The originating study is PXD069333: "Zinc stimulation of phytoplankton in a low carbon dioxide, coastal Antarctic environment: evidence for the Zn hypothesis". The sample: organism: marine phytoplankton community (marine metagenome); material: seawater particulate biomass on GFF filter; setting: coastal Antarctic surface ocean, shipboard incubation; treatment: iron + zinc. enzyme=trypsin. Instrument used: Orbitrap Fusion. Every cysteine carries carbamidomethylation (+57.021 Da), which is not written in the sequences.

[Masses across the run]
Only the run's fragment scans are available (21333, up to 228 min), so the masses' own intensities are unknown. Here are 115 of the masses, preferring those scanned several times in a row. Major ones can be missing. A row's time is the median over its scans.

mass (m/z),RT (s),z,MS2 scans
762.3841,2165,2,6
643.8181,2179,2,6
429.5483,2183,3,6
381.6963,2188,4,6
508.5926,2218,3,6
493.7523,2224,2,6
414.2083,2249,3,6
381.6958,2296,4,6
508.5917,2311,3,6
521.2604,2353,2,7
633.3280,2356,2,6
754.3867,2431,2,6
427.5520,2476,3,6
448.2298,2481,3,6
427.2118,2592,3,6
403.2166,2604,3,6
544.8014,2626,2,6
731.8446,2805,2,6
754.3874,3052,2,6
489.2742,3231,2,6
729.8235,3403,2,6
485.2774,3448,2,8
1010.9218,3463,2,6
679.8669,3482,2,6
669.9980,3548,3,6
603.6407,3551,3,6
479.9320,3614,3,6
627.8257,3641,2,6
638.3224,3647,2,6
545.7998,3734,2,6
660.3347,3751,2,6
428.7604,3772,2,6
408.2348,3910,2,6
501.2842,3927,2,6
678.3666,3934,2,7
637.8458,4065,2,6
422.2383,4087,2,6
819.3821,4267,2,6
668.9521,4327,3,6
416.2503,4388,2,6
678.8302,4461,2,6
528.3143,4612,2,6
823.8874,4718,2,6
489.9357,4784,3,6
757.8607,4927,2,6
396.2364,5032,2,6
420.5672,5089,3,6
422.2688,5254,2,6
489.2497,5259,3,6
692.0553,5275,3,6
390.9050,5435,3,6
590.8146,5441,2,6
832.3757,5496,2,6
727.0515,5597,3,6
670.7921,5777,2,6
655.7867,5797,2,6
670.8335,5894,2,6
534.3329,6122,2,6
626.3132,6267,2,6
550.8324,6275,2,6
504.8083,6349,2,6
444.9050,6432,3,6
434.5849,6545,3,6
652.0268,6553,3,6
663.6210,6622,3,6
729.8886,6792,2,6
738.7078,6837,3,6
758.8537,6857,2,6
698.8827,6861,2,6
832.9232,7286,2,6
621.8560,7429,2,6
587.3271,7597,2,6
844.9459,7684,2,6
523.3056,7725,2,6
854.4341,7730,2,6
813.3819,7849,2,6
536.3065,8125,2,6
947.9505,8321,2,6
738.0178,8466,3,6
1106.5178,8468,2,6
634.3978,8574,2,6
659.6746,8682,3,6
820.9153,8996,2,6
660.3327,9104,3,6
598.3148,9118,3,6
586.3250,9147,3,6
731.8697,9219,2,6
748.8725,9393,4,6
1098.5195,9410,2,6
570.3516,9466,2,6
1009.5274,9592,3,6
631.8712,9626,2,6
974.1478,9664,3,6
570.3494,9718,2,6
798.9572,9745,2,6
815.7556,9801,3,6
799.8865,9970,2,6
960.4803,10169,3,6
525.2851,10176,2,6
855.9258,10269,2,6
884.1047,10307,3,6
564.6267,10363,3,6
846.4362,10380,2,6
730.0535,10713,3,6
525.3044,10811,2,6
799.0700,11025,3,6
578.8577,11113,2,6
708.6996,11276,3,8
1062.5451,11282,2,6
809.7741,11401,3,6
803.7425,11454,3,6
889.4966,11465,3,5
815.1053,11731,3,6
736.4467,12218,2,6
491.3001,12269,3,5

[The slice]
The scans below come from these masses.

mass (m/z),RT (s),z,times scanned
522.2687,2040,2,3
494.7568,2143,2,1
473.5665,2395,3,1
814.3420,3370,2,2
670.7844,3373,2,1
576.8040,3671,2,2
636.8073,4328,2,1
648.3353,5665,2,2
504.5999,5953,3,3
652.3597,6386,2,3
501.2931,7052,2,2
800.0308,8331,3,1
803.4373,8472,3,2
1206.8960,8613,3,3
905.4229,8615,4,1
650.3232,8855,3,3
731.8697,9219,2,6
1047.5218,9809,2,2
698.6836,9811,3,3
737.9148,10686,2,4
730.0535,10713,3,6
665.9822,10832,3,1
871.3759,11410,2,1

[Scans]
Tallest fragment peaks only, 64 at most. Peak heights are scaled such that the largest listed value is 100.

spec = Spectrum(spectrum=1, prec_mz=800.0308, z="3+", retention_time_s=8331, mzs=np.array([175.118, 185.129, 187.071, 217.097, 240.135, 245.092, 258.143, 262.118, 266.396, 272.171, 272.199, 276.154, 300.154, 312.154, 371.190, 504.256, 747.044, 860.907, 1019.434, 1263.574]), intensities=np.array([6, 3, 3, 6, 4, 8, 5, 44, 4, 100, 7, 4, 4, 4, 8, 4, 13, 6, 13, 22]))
What each peak is:
245.092,b(2)-NH3
258.143,y(2)-H2O
262.118,b(2)
276.154,y(2)
300.154,internal AEV
371.190,internal AAEV
860.907,y(15)^2
1019.434,y(18)^2
1263.574,y(11)
Interpretation: FNVGEMAEEKPEEDFAAEVEK
Reliability: 0.90

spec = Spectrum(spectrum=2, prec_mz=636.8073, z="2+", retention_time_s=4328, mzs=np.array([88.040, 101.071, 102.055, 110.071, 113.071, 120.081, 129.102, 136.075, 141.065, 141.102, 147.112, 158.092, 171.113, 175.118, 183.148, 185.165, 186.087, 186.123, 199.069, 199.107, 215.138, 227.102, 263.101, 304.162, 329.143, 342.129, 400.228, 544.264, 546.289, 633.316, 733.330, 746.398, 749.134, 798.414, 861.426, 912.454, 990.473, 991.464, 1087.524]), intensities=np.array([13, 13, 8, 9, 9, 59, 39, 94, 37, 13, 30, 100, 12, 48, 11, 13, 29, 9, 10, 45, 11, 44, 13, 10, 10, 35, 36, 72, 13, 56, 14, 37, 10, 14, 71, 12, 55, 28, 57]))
What each peak is:
88.040,immonium D
102.055,immonium E
158.092,a(2)
175.118,y(1)
186.087,b(2)
199.107,internal PE-CO
227.102,internal PE
304.162,y(2)
342.129,internal PED
544.264,y(9)^2
546.289,y(4)
633.316,y(5)
746.398,y(6)
861.426,y(7)
990.473,y(8)
1087.524,y(9)
Interpretation: NAPEDLSLEER
Reliability: 0.99

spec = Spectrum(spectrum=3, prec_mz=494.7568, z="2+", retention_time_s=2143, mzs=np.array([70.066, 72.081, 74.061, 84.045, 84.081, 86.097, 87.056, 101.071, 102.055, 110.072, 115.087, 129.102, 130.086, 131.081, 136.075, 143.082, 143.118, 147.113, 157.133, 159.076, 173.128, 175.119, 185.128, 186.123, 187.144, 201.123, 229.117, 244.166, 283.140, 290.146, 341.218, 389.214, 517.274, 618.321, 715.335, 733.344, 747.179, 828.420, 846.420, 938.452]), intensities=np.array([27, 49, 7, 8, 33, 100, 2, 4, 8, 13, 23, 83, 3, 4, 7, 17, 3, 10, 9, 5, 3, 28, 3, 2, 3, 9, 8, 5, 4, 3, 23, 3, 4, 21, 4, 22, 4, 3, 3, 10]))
What each peak is:
72.081,immonium V
74.061,immonium T
84.045,immonium Q-NH3
86.097,immonium L/I
101.071,immonium Q
115.087,a(2)
143.082,b(2)
157.133,internal AL-CO
175.119,y(1)
185.128,internal AL
201.123,internal LD-CO
229.117,internal LD
290.146,y(2)
389.214,y(3)
517.274,y(4)
618.321,y(5)
715.335,y(6)-H2O
733.344,y(6)
828.420,y(7)-H2O
Interpretation: AALDTQVDR
Reliability: 0.99

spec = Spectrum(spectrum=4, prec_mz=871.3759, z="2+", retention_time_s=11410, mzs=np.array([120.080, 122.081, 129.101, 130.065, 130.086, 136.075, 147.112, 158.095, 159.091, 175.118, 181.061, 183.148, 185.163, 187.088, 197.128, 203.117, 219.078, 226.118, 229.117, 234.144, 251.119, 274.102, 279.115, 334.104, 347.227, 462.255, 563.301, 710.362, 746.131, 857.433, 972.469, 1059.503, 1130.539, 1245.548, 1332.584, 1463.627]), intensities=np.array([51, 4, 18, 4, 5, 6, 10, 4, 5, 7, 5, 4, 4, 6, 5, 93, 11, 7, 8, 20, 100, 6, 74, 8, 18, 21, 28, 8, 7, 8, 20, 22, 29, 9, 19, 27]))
What each peak is:
120.080,immonium F
129.101,y(1)-H2O
130.086,y(1)-NH3
147.112,y(1)
219.078,internal MS
229.117,internal DL
234.144,y(2)
251.119,a(2)
274.102,internal SDA
279.115,b(2)
334.104,internal MSD
347.227,y(3)
462.255,y(4)
563.301,y(5)
710.362,y(6)
857.433,y(7)
972.469,y(8)
1059.503,y(9)
1130.539,y(10)
1245.548,y(11)
1332.584,y(12)
1463.627,y(13)
Interpretation: FMMSDASDFFTDLSK
Reliability: 0.99

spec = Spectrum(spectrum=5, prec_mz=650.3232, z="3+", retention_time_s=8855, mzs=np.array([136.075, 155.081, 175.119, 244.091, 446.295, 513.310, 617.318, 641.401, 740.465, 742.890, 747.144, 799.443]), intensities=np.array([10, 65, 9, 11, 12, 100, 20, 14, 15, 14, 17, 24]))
What each peak is:
155.081,b(2)
175.119,y(1)
513.310,y(5)
617.318,y(11)^2
641.401,y(6)
740.465,y(7)
Interpretation: GPLGEFDFDCAVKPGALR
Reliability: 0.90

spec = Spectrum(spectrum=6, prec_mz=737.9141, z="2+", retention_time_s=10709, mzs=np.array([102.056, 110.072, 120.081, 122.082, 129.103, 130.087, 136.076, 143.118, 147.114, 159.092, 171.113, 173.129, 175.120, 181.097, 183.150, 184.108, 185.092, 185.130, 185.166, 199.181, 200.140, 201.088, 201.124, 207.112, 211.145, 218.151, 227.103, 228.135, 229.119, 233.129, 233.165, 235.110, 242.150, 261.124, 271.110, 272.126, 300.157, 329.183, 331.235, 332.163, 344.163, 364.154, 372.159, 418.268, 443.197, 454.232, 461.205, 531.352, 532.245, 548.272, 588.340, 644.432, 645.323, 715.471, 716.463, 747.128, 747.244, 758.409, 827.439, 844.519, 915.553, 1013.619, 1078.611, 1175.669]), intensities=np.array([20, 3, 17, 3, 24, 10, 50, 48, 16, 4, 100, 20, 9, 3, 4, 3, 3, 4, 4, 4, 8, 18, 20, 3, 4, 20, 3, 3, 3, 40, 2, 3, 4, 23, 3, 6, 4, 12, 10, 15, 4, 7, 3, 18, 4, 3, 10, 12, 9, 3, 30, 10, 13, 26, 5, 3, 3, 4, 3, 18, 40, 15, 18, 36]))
What each peak is:
102.056,immonium E
129.103,y(1)-H2O
130.087,y(1)-NH3
136.076,immonium Y
143.118,a(2)
147.114,y(1)
171.113,b(2)
185.130,internal AL
200.140,y(2)-H2O
201.088,internal AE
201.124,y(2)-NH3
207.112,internal YA-CO
218.151,y(2)
227.103,internal EP
233.129,internal PY-CO
235.110,internal YA
261.124,internal PY
272.126,internal AEA
300.157,b(3)
331.235,y(3)
332.163,internal PYA
364.154,internal YAE
418.268,y(4)
461.205,internal AEPY
531.352,y(5)
532.245,internal PYAEA
588.340,y(11)^2
644.432,y(6)
645.323,internal PYAEAL
715.471,y(7)
844.519,y(8)
915.553,y(9)
1078.611,y(10)
1175.669,y(11)
Interpretation: VAEPYAEALLSLAK
Reliability: 0.99

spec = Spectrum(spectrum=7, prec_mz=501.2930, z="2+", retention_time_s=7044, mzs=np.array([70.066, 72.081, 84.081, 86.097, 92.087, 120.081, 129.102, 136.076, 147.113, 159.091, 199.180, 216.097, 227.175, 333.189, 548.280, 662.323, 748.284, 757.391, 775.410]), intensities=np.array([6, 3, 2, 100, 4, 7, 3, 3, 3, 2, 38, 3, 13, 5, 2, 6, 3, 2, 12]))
What each peak is:
84.081,immonium K-NH3
86.097,immonium L/I
129.102,y(1)-H2O
147.113,y(1)
159.091,immonium W
199.180,a(2)
216.097,internal NT
227.175,b(2)
333.189,y(2)
548.280,y(4)
662.323,y(5)
757.391,y(6)-H2O
775.410,y(6)
Interpretation: LLLNTNWK
Reliability: 0.99

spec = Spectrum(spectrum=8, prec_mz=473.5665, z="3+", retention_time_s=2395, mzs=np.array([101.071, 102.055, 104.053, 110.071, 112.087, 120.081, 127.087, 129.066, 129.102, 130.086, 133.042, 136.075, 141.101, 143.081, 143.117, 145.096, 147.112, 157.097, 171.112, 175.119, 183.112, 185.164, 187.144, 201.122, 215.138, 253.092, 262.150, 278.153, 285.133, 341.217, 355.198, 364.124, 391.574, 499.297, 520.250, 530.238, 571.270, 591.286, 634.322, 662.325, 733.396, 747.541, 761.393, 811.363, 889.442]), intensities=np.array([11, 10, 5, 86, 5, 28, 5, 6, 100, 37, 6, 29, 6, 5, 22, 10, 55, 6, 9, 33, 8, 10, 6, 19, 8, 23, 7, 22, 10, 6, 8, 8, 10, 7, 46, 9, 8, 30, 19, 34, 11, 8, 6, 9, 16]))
What each peak is:
101.071,immonium Q
104.053,immonium M
110.071,immonium H
112.087,immonium R-NH3
120.081,immonium F
129.102,y(1)-H2O
130.086,y(1)-NH3
143.081,internal AA
143.117,internal AV-CO
147.112,y(1)
171.112,internal AV
253.092,internal HD
278.153,y(2)
520.250,b(4)
530.238,y(4)
571.270,b(10)^2
591.286,b(5)
662.325,b(6)
733.396,a(7)
761.393,b(7)
889.442,b(8)
Interpretation: RFTDAAVQHDMK
Reliability: 0.99

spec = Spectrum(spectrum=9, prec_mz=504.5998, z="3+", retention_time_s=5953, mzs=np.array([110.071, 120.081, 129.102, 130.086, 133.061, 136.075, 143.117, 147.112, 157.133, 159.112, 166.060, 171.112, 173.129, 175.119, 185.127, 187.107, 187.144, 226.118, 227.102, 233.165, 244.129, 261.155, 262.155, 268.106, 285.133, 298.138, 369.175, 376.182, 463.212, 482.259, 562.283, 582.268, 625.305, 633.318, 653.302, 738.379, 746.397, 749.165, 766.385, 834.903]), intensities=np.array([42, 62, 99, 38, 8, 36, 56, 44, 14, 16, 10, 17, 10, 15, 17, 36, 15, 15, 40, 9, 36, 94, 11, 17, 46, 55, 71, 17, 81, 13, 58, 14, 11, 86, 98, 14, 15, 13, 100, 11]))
What each peak is:
110.071,immonium H
120.081,immonium F
129.102,y(1)-H2O
130.086,y(1)-NH3
143.117,internal AV-CO
147.112,y(1)
157.133,internal AI-CO
159.112,internal VS-CO
171.112,internal AV
185.127,internal AI
187.107,internal VS
227.102,internal PE
244.129,y(2)-NH3
261.155,y(2)
285.133,b(2)
298.138,internal PEA
369.175,internal PEAA
376.182,y(3)
463.212,y(4)
482.259,internal PEAAI
562.283,y(5)
582.268,b(5)
625.305,a(6)
633.318,y(6)
653.302,b(6)
746.397,y(7)
766.385,b(7)
Interpretation: FHPEAAIIAVSDNK
Reliability: 0.99

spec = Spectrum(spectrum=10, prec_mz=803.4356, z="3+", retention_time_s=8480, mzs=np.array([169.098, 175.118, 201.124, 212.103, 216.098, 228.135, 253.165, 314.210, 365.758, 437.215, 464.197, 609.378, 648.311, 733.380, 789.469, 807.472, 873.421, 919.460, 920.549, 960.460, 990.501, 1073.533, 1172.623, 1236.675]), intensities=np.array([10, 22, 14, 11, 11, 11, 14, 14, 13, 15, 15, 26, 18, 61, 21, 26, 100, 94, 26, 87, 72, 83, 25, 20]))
What each peak is:
175.118,y(1)
201.124,internal LS
228.135,internal QV
253.165,b(2)-NH3
437.215,y(7)^2
464.197,y(3)
609.378,b(5)
648.311,y(5)
789.469,b(7)-H2O
807.472,b(7)
873.421,y(7)
920.549,b(8)
960.460,y(8)
1073.533,y(9)
1172.623,y(10)
1236.675,b(11)
Interpretation: LRPLEPTLSTQVISPQALECR
Reliability: 0.99

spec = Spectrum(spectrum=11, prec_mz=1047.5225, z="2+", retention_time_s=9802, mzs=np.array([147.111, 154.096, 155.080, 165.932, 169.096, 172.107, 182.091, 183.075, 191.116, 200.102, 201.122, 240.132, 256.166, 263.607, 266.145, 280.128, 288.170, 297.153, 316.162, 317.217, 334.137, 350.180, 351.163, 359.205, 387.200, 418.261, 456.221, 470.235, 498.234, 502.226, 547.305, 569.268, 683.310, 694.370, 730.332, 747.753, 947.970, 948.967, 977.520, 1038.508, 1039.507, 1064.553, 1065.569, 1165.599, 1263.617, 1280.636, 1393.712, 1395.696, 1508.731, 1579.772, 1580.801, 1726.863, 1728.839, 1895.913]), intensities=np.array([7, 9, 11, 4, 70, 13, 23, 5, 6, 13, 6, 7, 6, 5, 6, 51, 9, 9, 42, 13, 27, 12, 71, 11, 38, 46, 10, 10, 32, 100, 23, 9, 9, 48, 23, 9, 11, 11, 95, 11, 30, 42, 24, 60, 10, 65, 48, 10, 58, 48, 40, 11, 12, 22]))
What each peak is:
147.111,y(1)
169.096,internal AP
172.107,a(2)
182.091,b(2)-H2O
183.075,b(2)-NH3
200.102,b(2)
240.132,internal APA
280.128,b(3)-NH3
297.153,b(3)
316.162,internal PAF
317.217,y(3)
334.137,internal FAD
350.180,b(4)-H2O
351.163,b(4)-NH3
387.200,internal APAF
418.261,y(4)
498.234,b(5)-NH3
502.226,internal PAFAD
547.305,y(5)
569.268,b(6)-NH3
683.310,b(7)-H2O
694.370,y(6)
947.970,y(18)^2
977.520,y(9)
1038.508,parent-H2O^2
1064.553,y(10)
1165.599,y(11)
1263.617,y(12)-NH3
1280.636,y(12)
1393.712,y(13)
1508.731,y(14)
1579.772,y(15)
1726.863,y(16)
Interpretation: QAPAFADLDTSPSVFETGIK
Reliability: 0.99

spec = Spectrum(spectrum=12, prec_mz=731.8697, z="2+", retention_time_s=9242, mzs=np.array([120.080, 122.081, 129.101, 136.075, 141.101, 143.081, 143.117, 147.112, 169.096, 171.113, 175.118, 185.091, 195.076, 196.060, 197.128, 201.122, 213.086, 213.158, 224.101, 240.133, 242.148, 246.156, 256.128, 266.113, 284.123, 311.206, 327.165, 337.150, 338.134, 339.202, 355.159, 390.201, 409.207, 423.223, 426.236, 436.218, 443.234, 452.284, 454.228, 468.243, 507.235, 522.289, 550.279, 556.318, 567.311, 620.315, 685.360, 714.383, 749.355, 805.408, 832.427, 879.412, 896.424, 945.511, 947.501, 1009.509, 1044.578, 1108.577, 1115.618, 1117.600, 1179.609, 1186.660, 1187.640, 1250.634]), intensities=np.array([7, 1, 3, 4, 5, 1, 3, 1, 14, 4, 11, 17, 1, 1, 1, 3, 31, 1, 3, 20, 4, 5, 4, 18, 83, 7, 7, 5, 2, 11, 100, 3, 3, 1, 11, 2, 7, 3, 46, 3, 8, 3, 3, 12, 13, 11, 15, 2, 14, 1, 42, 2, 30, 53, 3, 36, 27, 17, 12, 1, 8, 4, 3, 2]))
What each peak is:
120.080,immonium F
141.101,internal PA-CO
143.081,internal AA
143.117,internal AV-CO
169.096,internal PA
171.113,internal AV
175.118,y(1)
185.091,a(2)
195.076,b(2)-H2O
213.086,b(2)
213.158,internal VL
240.133,internal PAA
242.148,internal AAV
246.156,y(2)
256.128,a(3)
266.113,b(3)-H2O
284.123,b(3)
327.165,a(4)
337.150,b(4)-H2O
339.202,internal PAAV
355.159,b(4)
390.201,internal LFE
436.218,b(5)-H2O
443.234,y(4)-CH4SO
452.284,internal PAAVL
454.228,b(5)
507.235,y(4)
556.318,y(5)-CH4SO
567.311,b(6)
620.315,y(5)
685.360,y(6)-CH4SO
714.383,b(7)
749.355,y(6)
832.427,y(7)-CH4SO
896.424,y(7)
945.511,y(8)-CH4SO
1009.509,y(8)
1044.578,y(9)-CH4SO
1108.577,y(9)
1115.618,y(10)-CH4SO
1179.609,y(10)
Interpretation: DPAAVLFEINM(ox)AR
Reliability: 0.99

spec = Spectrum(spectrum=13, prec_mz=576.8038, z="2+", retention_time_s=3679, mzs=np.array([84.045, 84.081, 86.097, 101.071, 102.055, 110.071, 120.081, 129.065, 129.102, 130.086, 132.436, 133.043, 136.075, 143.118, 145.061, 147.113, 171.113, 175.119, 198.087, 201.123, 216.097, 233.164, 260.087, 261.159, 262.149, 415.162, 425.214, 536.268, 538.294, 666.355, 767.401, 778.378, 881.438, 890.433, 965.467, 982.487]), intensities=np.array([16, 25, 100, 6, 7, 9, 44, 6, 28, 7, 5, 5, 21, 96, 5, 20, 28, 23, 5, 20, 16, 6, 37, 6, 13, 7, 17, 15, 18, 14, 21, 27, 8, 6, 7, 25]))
What each peak is:
84.045,immonium Q-NH3
86.097,immonium L/I
101.071,immonium Q
136.075,immonium Y
143.118,a(2)
171.113,b(2)
175.119,y(1)
198.087,internal TN-H2O
201.123,internal VT
216.097,internal TN
262.149,y(2)
666.355,y(5)
767.401,y(6)
881.438,y(7)
965.467,y(8)-NH3
982.487,y(8)
Interpretation: AVTNTYLQSR
Reliability: 0.99

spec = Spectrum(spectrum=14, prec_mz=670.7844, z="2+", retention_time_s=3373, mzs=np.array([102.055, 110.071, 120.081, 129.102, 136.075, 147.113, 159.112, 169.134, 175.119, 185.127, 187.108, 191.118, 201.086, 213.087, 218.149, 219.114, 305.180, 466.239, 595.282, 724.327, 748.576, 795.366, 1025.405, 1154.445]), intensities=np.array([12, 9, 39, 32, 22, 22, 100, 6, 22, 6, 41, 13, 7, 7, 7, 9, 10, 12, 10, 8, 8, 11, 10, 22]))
What each peak is:
102.055,immonium E
136.075,immonium Y
159.112,a(2)
175.119,y(1)
187.108,b(2)
201.086,internal AE
466.239,y(4)
595.282,y(5)
724.327,y(6)
795.366,y(7)
1025.405,y(9)
1154.445,y(10)
Interpretation: SVEDDAEEAGYR
Reliability: 0.99

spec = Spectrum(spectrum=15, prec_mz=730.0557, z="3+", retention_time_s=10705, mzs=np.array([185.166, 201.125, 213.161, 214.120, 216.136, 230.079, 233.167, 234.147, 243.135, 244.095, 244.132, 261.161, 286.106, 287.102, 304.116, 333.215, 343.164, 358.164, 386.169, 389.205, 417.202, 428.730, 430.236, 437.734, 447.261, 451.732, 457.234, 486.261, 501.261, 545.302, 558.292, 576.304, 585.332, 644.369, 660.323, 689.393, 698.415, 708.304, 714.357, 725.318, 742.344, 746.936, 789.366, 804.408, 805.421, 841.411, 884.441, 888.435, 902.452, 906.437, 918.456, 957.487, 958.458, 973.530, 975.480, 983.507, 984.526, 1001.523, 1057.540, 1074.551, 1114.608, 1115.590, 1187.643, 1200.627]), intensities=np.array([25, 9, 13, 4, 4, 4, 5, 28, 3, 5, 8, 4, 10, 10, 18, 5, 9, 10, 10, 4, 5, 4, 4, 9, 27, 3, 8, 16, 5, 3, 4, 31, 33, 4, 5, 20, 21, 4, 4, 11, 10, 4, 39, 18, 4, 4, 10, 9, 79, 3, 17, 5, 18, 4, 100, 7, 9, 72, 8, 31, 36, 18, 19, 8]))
What each peak is:
185.166,internal IV-CO
213.161,internal IV
214.120,internal NV
216.136,y(2)-H2O
230.079,internal ND
234.147,y(2)
243.135,internal EI
244.095,internal EN
244.132,internal KD
286.106,b(3)-H2O
287.102,internal GND
304.116,b(3)
333.215,y(3)
343.164,internal NDI
358.164,internal DEI
386.169,internal VGND
389.205,a(4)
417.202,b(4)
430.236,y(4)-NH3
447.261,y(4)
451.732,b(8)^2
457.234,internal DEIV
486.261,internal IKDE
501.261,b(9)^2
545.302,b(5)
558.292,y(5)-H2O
576.304,y(5)
660.323,b(6)
689.393,y(6)
789.366,b(7)
804.408,y(7)
884.441,b(8)-H2O
902.452,b(8)
918.456,y(8)
958.458,y(9)-NH3
973.530,a(9)
975.480,y(9)
983.507,b(9)-H2O
1001.523,b(9)
1074.551,y(10)
1114.608,b(10)
1187.643,y(11)
Interpretation: STDIKDEIVLVGNDIENVSK
Reliability: 0.90

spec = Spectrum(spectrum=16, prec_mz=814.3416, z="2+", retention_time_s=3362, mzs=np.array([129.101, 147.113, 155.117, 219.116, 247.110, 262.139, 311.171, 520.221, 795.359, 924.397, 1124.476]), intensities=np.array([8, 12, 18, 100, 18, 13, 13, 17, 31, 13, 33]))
What each peak is:
129.101,y(1)-H2O
147.113,y(1)
219.116,a(2)
247.110,b(2)
262.139,y(2)
311.171,b(3)-CH4SO
520.221,y(4)
795.359,y(6)
924.397,y(7)
1124.476,y(9)
Interpretation: M(ox)VQEAEEFQEEDK
Reliability: 0.99

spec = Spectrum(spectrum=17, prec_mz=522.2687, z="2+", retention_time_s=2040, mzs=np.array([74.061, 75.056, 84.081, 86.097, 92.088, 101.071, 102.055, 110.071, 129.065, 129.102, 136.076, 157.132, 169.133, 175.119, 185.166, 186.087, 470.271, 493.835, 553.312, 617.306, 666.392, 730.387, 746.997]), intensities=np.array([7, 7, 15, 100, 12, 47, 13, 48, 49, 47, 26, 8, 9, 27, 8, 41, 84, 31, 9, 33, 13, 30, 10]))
What each peak is:
74.061,immonium T
86.097,immonium L/I
101.071,a(2)
129.065,b(2)
175.119,y(1)
186.087,b(3)
470.271,y(4)
617.306,y(5)
666.392,y(6)-CH4SO
730.387,y(6)
Interpretation: GAGQIM(ox)PPTR
Reliability: 0.95

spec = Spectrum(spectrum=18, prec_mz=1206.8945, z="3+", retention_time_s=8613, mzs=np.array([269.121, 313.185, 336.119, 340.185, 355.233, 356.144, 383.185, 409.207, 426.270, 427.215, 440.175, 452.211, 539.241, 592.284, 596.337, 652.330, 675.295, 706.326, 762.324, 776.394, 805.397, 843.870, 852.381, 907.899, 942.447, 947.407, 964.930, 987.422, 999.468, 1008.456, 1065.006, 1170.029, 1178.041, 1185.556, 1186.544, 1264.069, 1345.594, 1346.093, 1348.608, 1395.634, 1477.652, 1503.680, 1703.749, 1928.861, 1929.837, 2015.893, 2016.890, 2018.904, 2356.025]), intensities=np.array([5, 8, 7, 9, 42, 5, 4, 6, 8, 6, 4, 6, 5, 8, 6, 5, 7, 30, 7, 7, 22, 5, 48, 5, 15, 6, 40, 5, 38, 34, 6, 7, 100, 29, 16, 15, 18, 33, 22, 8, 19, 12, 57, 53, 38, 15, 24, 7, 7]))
What each peak is:
313.185,internal LQA
336.119,internal YGD
340.185,internal PEI
355.233,b(3)
356.144,internal PEE
426.270,b(4)
427.215,internal PEIS
452.211,internal PQPE
592.284,y(5)
596.337,b(6)-H2O
652.330,internal PEISPQ
706.326,y(6)
805.397,y(7)
843.870,y(14)-NH3^2
852.381,y(14)^2
907.899,y(15)-NH3^2
942.447,y(8)
964.930,y(16)^2
999.468,y(9)
1008.456,y(17)^2
1065.006,y(18)^2
1178.041,y(20)^2
1185.556,y(10)
1264.069,y(22)^2
1345.594,y(23)^2
1346.093,y(23)^2 iso1
1348.608,y(11)
1477.652,y(12)
1703.749,y(14)
1928.861,y(16)
2015.893,y(17)
2016.890,y(17) iso1
Interpretation: ILQASTSEVYGDPEISPQPEEYWGHVNCTGVR
Reliability: 0.99

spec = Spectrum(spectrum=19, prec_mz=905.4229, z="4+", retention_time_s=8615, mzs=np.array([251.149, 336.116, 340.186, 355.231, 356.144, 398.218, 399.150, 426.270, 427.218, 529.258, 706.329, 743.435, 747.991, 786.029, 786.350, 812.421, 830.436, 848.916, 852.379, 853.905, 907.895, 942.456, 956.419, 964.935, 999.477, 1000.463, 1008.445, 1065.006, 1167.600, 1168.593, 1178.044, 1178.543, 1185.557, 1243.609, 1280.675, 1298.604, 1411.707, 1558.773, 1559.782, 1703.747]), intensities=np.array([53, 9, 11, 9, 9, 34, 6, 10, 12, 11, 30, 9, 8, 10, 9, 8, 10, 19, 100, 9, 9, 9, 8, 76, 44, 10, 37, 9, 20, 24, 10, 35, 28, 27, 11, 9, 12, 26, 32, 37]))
Same neutral mass as scan 18, in a different charge state and at about the same time. Shared peaks include scan 18's y(9), y(10), y(14), y(14)^2, y(16)^2, y(17)^2, y(18)^2 and y(20)^2.
What each peak is:
336.116,internal YGD
340.186,internal PEI
355.231,b(3)
356.144,internal PEE
399.150,internal GDPE
426.270,b(4)
427.218,internal PEIS
706.329,y(6)
812.421,b(8)-H2O
830.436,b(8)
852.379,y(14)^2
907.895,y(15)-NH3^2
942.456,y(8)
956.419,y(16)-NH3^2
964.935,y(16)^2
999.477,y(9)
1008.445,y(17)^2
1065.006,y(18)^2
1178.044,y(20)^2
1185.557,y(10)
1703.747,y(14)
Interpretation: ILQASTSEVYGDPEISPQPEEYWGHVNCTGVR
Reliability: 0.90

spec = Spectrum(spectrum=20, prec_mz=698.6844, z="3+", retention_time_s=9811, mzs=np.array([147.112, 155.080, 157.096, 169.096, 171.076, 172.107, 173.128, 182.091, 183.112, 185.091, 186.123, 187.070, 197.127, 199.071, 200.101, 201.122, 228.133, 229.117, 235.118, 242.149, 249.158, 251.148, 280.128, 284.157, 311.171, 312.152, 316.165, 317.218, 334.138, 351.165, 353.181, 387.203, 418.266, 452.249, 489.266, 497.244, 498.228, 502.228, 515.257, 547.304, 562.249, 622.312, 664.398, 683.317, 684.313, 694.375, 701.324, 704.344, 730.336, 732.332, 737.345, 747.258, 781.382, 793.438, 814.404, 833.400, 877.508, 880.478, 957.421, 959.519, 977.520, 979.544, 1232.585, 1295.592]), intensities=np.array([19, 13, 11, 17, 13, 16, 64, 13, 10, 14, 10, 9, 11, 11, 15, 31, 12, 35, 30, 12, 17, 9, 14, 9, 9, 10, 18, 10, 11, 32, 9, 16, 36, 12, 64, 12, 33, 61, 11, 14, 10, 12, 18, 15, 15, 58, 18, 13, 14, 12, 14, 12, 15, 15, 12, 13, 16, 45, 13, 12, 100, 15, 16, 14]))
The same neutral mass as scan 11, in a different charge state and at about the same time. Shared peaks include scan 11's b(2), y(1), y(3), y(4), y(5), y(6) and y(9).
What each peak is:
147.112,y(1)
157.096,internal SP-CO
169.096,internal AP
172.107,a(2)
182.091,b(2)-H2O
185.091,internal SP
187.070,internal AD
200.101,b(2)
201.122,y(4)-NH3^2
229.117,internal DL
280.128,b(3)-NH3
284.157,internal PSV
316.165,internal PAF
317.218,y(3)
334.138,internal FAD
351.165,b(4)-NH3
387.203,internal APAF
418.266,y(4)
489.266,y(9)^2
497.244,b(5)-H2O
498.228,b(5)-NH3
502.228,internal PAFAD
515.257,b(5)
547.304,y(5)
683.317,b(7)-H2O
694.375,y(6)
701.324,b(7)
781.382,y(15)-H2O^2
793.438,y(7)
814.404,b(8)
880.478,y(8)
959.519,y(9)-H2O
977.520,y(9)
Interpretation: QAPAFADLDTSPSVFETGIK
Reliability: 0.99

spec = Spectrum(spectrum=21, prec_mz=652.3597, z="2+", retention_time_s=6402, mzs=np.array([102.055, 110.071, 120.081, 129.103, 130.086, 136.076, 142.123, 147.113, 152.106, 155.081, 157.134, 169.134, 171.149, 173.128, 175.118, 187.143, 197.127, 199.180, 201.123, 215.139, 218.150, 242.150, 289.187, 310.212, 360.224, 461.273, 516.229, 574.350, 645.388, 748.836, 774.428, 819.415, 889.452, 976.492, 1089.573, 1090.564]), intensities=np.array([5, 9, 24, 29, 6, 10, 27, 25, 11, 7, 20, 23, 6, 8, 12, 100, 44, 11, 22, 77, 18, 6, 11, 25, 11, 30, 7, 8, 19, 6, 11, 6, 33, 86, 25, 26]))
What each peak is:
102.055,immonium E
129.103,y(1)-H2O
130.086,y(1)-NH3
147.113,y(1)
187.143,a(2)
197.127,b(2)-H2O
201.123,y(2)-NH3
215.139,b(2)
218.150,y(2)
289.187,y(3)
310.212,b(3)-H2O
360.224,y(4)
461.273,y(5)
574.350,y(6)
645.388,y(7)
774.428,y(8)
889.452,y(9)
976.492,y(10)
1089.573,y(11)
Interpretation: LTISDEALTAAAK
Reliability: 0.99

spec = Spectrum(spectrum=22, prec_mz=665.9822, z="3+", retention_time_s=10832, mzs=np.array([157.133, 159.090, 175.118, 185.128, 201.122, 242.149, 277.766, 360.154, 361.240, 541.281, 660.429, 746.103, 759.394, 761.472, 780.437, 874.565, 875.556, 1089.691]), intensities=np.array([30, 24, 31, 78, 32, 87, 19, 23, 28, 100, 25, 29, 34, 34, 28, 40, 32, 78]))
What each peak is: -
Interpretation: unidentified

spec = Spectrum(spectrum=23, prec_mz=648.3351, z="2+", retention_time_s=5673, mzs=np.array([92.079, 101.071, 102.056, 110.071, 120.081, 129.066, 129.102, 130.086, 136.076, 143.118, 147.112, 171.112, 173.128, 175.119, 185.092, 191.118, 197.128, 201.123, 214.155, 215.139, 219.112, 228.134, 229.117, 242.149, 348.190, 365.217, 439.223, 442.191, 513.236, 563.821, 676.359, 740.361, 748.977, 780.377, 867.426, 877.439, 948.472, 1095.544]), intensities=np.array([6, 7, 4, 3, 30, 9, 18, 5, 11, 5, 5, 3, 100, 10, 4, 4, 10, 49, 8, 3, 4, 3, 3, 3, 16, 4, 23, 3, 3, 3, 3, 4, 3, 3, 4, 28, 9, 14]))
What each peak is: -
Interpretation: none found

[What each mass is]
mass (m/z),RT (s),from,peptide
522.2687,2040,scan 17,GAGQIM(ox)PPTR
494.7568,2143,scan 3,AALDTQVDR
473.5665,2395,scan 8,RFTDAAVQHDMK
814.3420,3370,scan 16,M(ox)VQEAEEFQEEDK
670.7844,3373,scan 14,SVEDDAEEAGYR
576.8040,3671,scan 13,AVTNTYLQSR
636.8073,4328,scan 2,NAPEDLSLEER
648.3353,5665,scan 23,not assigned
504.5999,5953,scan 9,FHPEAAIIAVSDNK
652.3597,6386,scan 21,LTISDEALTAAAK
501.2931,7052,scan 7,LLLNTNWK
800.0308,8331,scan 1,FNVGEMAEEKPEEDFAAEVEK
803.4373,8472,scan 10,LRPLEPTLSTQVISPQALECR
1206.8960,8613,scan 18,ILQASTSEVYGDPEISPQPEEYWGHVNCTGVR
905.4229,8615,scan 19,ILQASTSEVYGDPEISPQPEEYWGHVNCTGVR
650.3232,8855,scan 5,GPLGEFDFDCAVKPGALR
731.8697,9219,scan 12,DPAAVLFEINM(ox)AR
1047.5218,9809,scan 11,QAPAFADLDTSPSVFETGIK
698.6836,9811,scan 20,QAPAFADLDTSPSVFETGIK
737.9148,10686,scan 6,VAEPYAEALLSLAK
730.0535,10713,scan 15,STDIKDEIVLVGNDIENVSK
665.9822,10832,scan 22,not assigned
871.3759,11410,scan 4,FMMSDASDFFTDLSK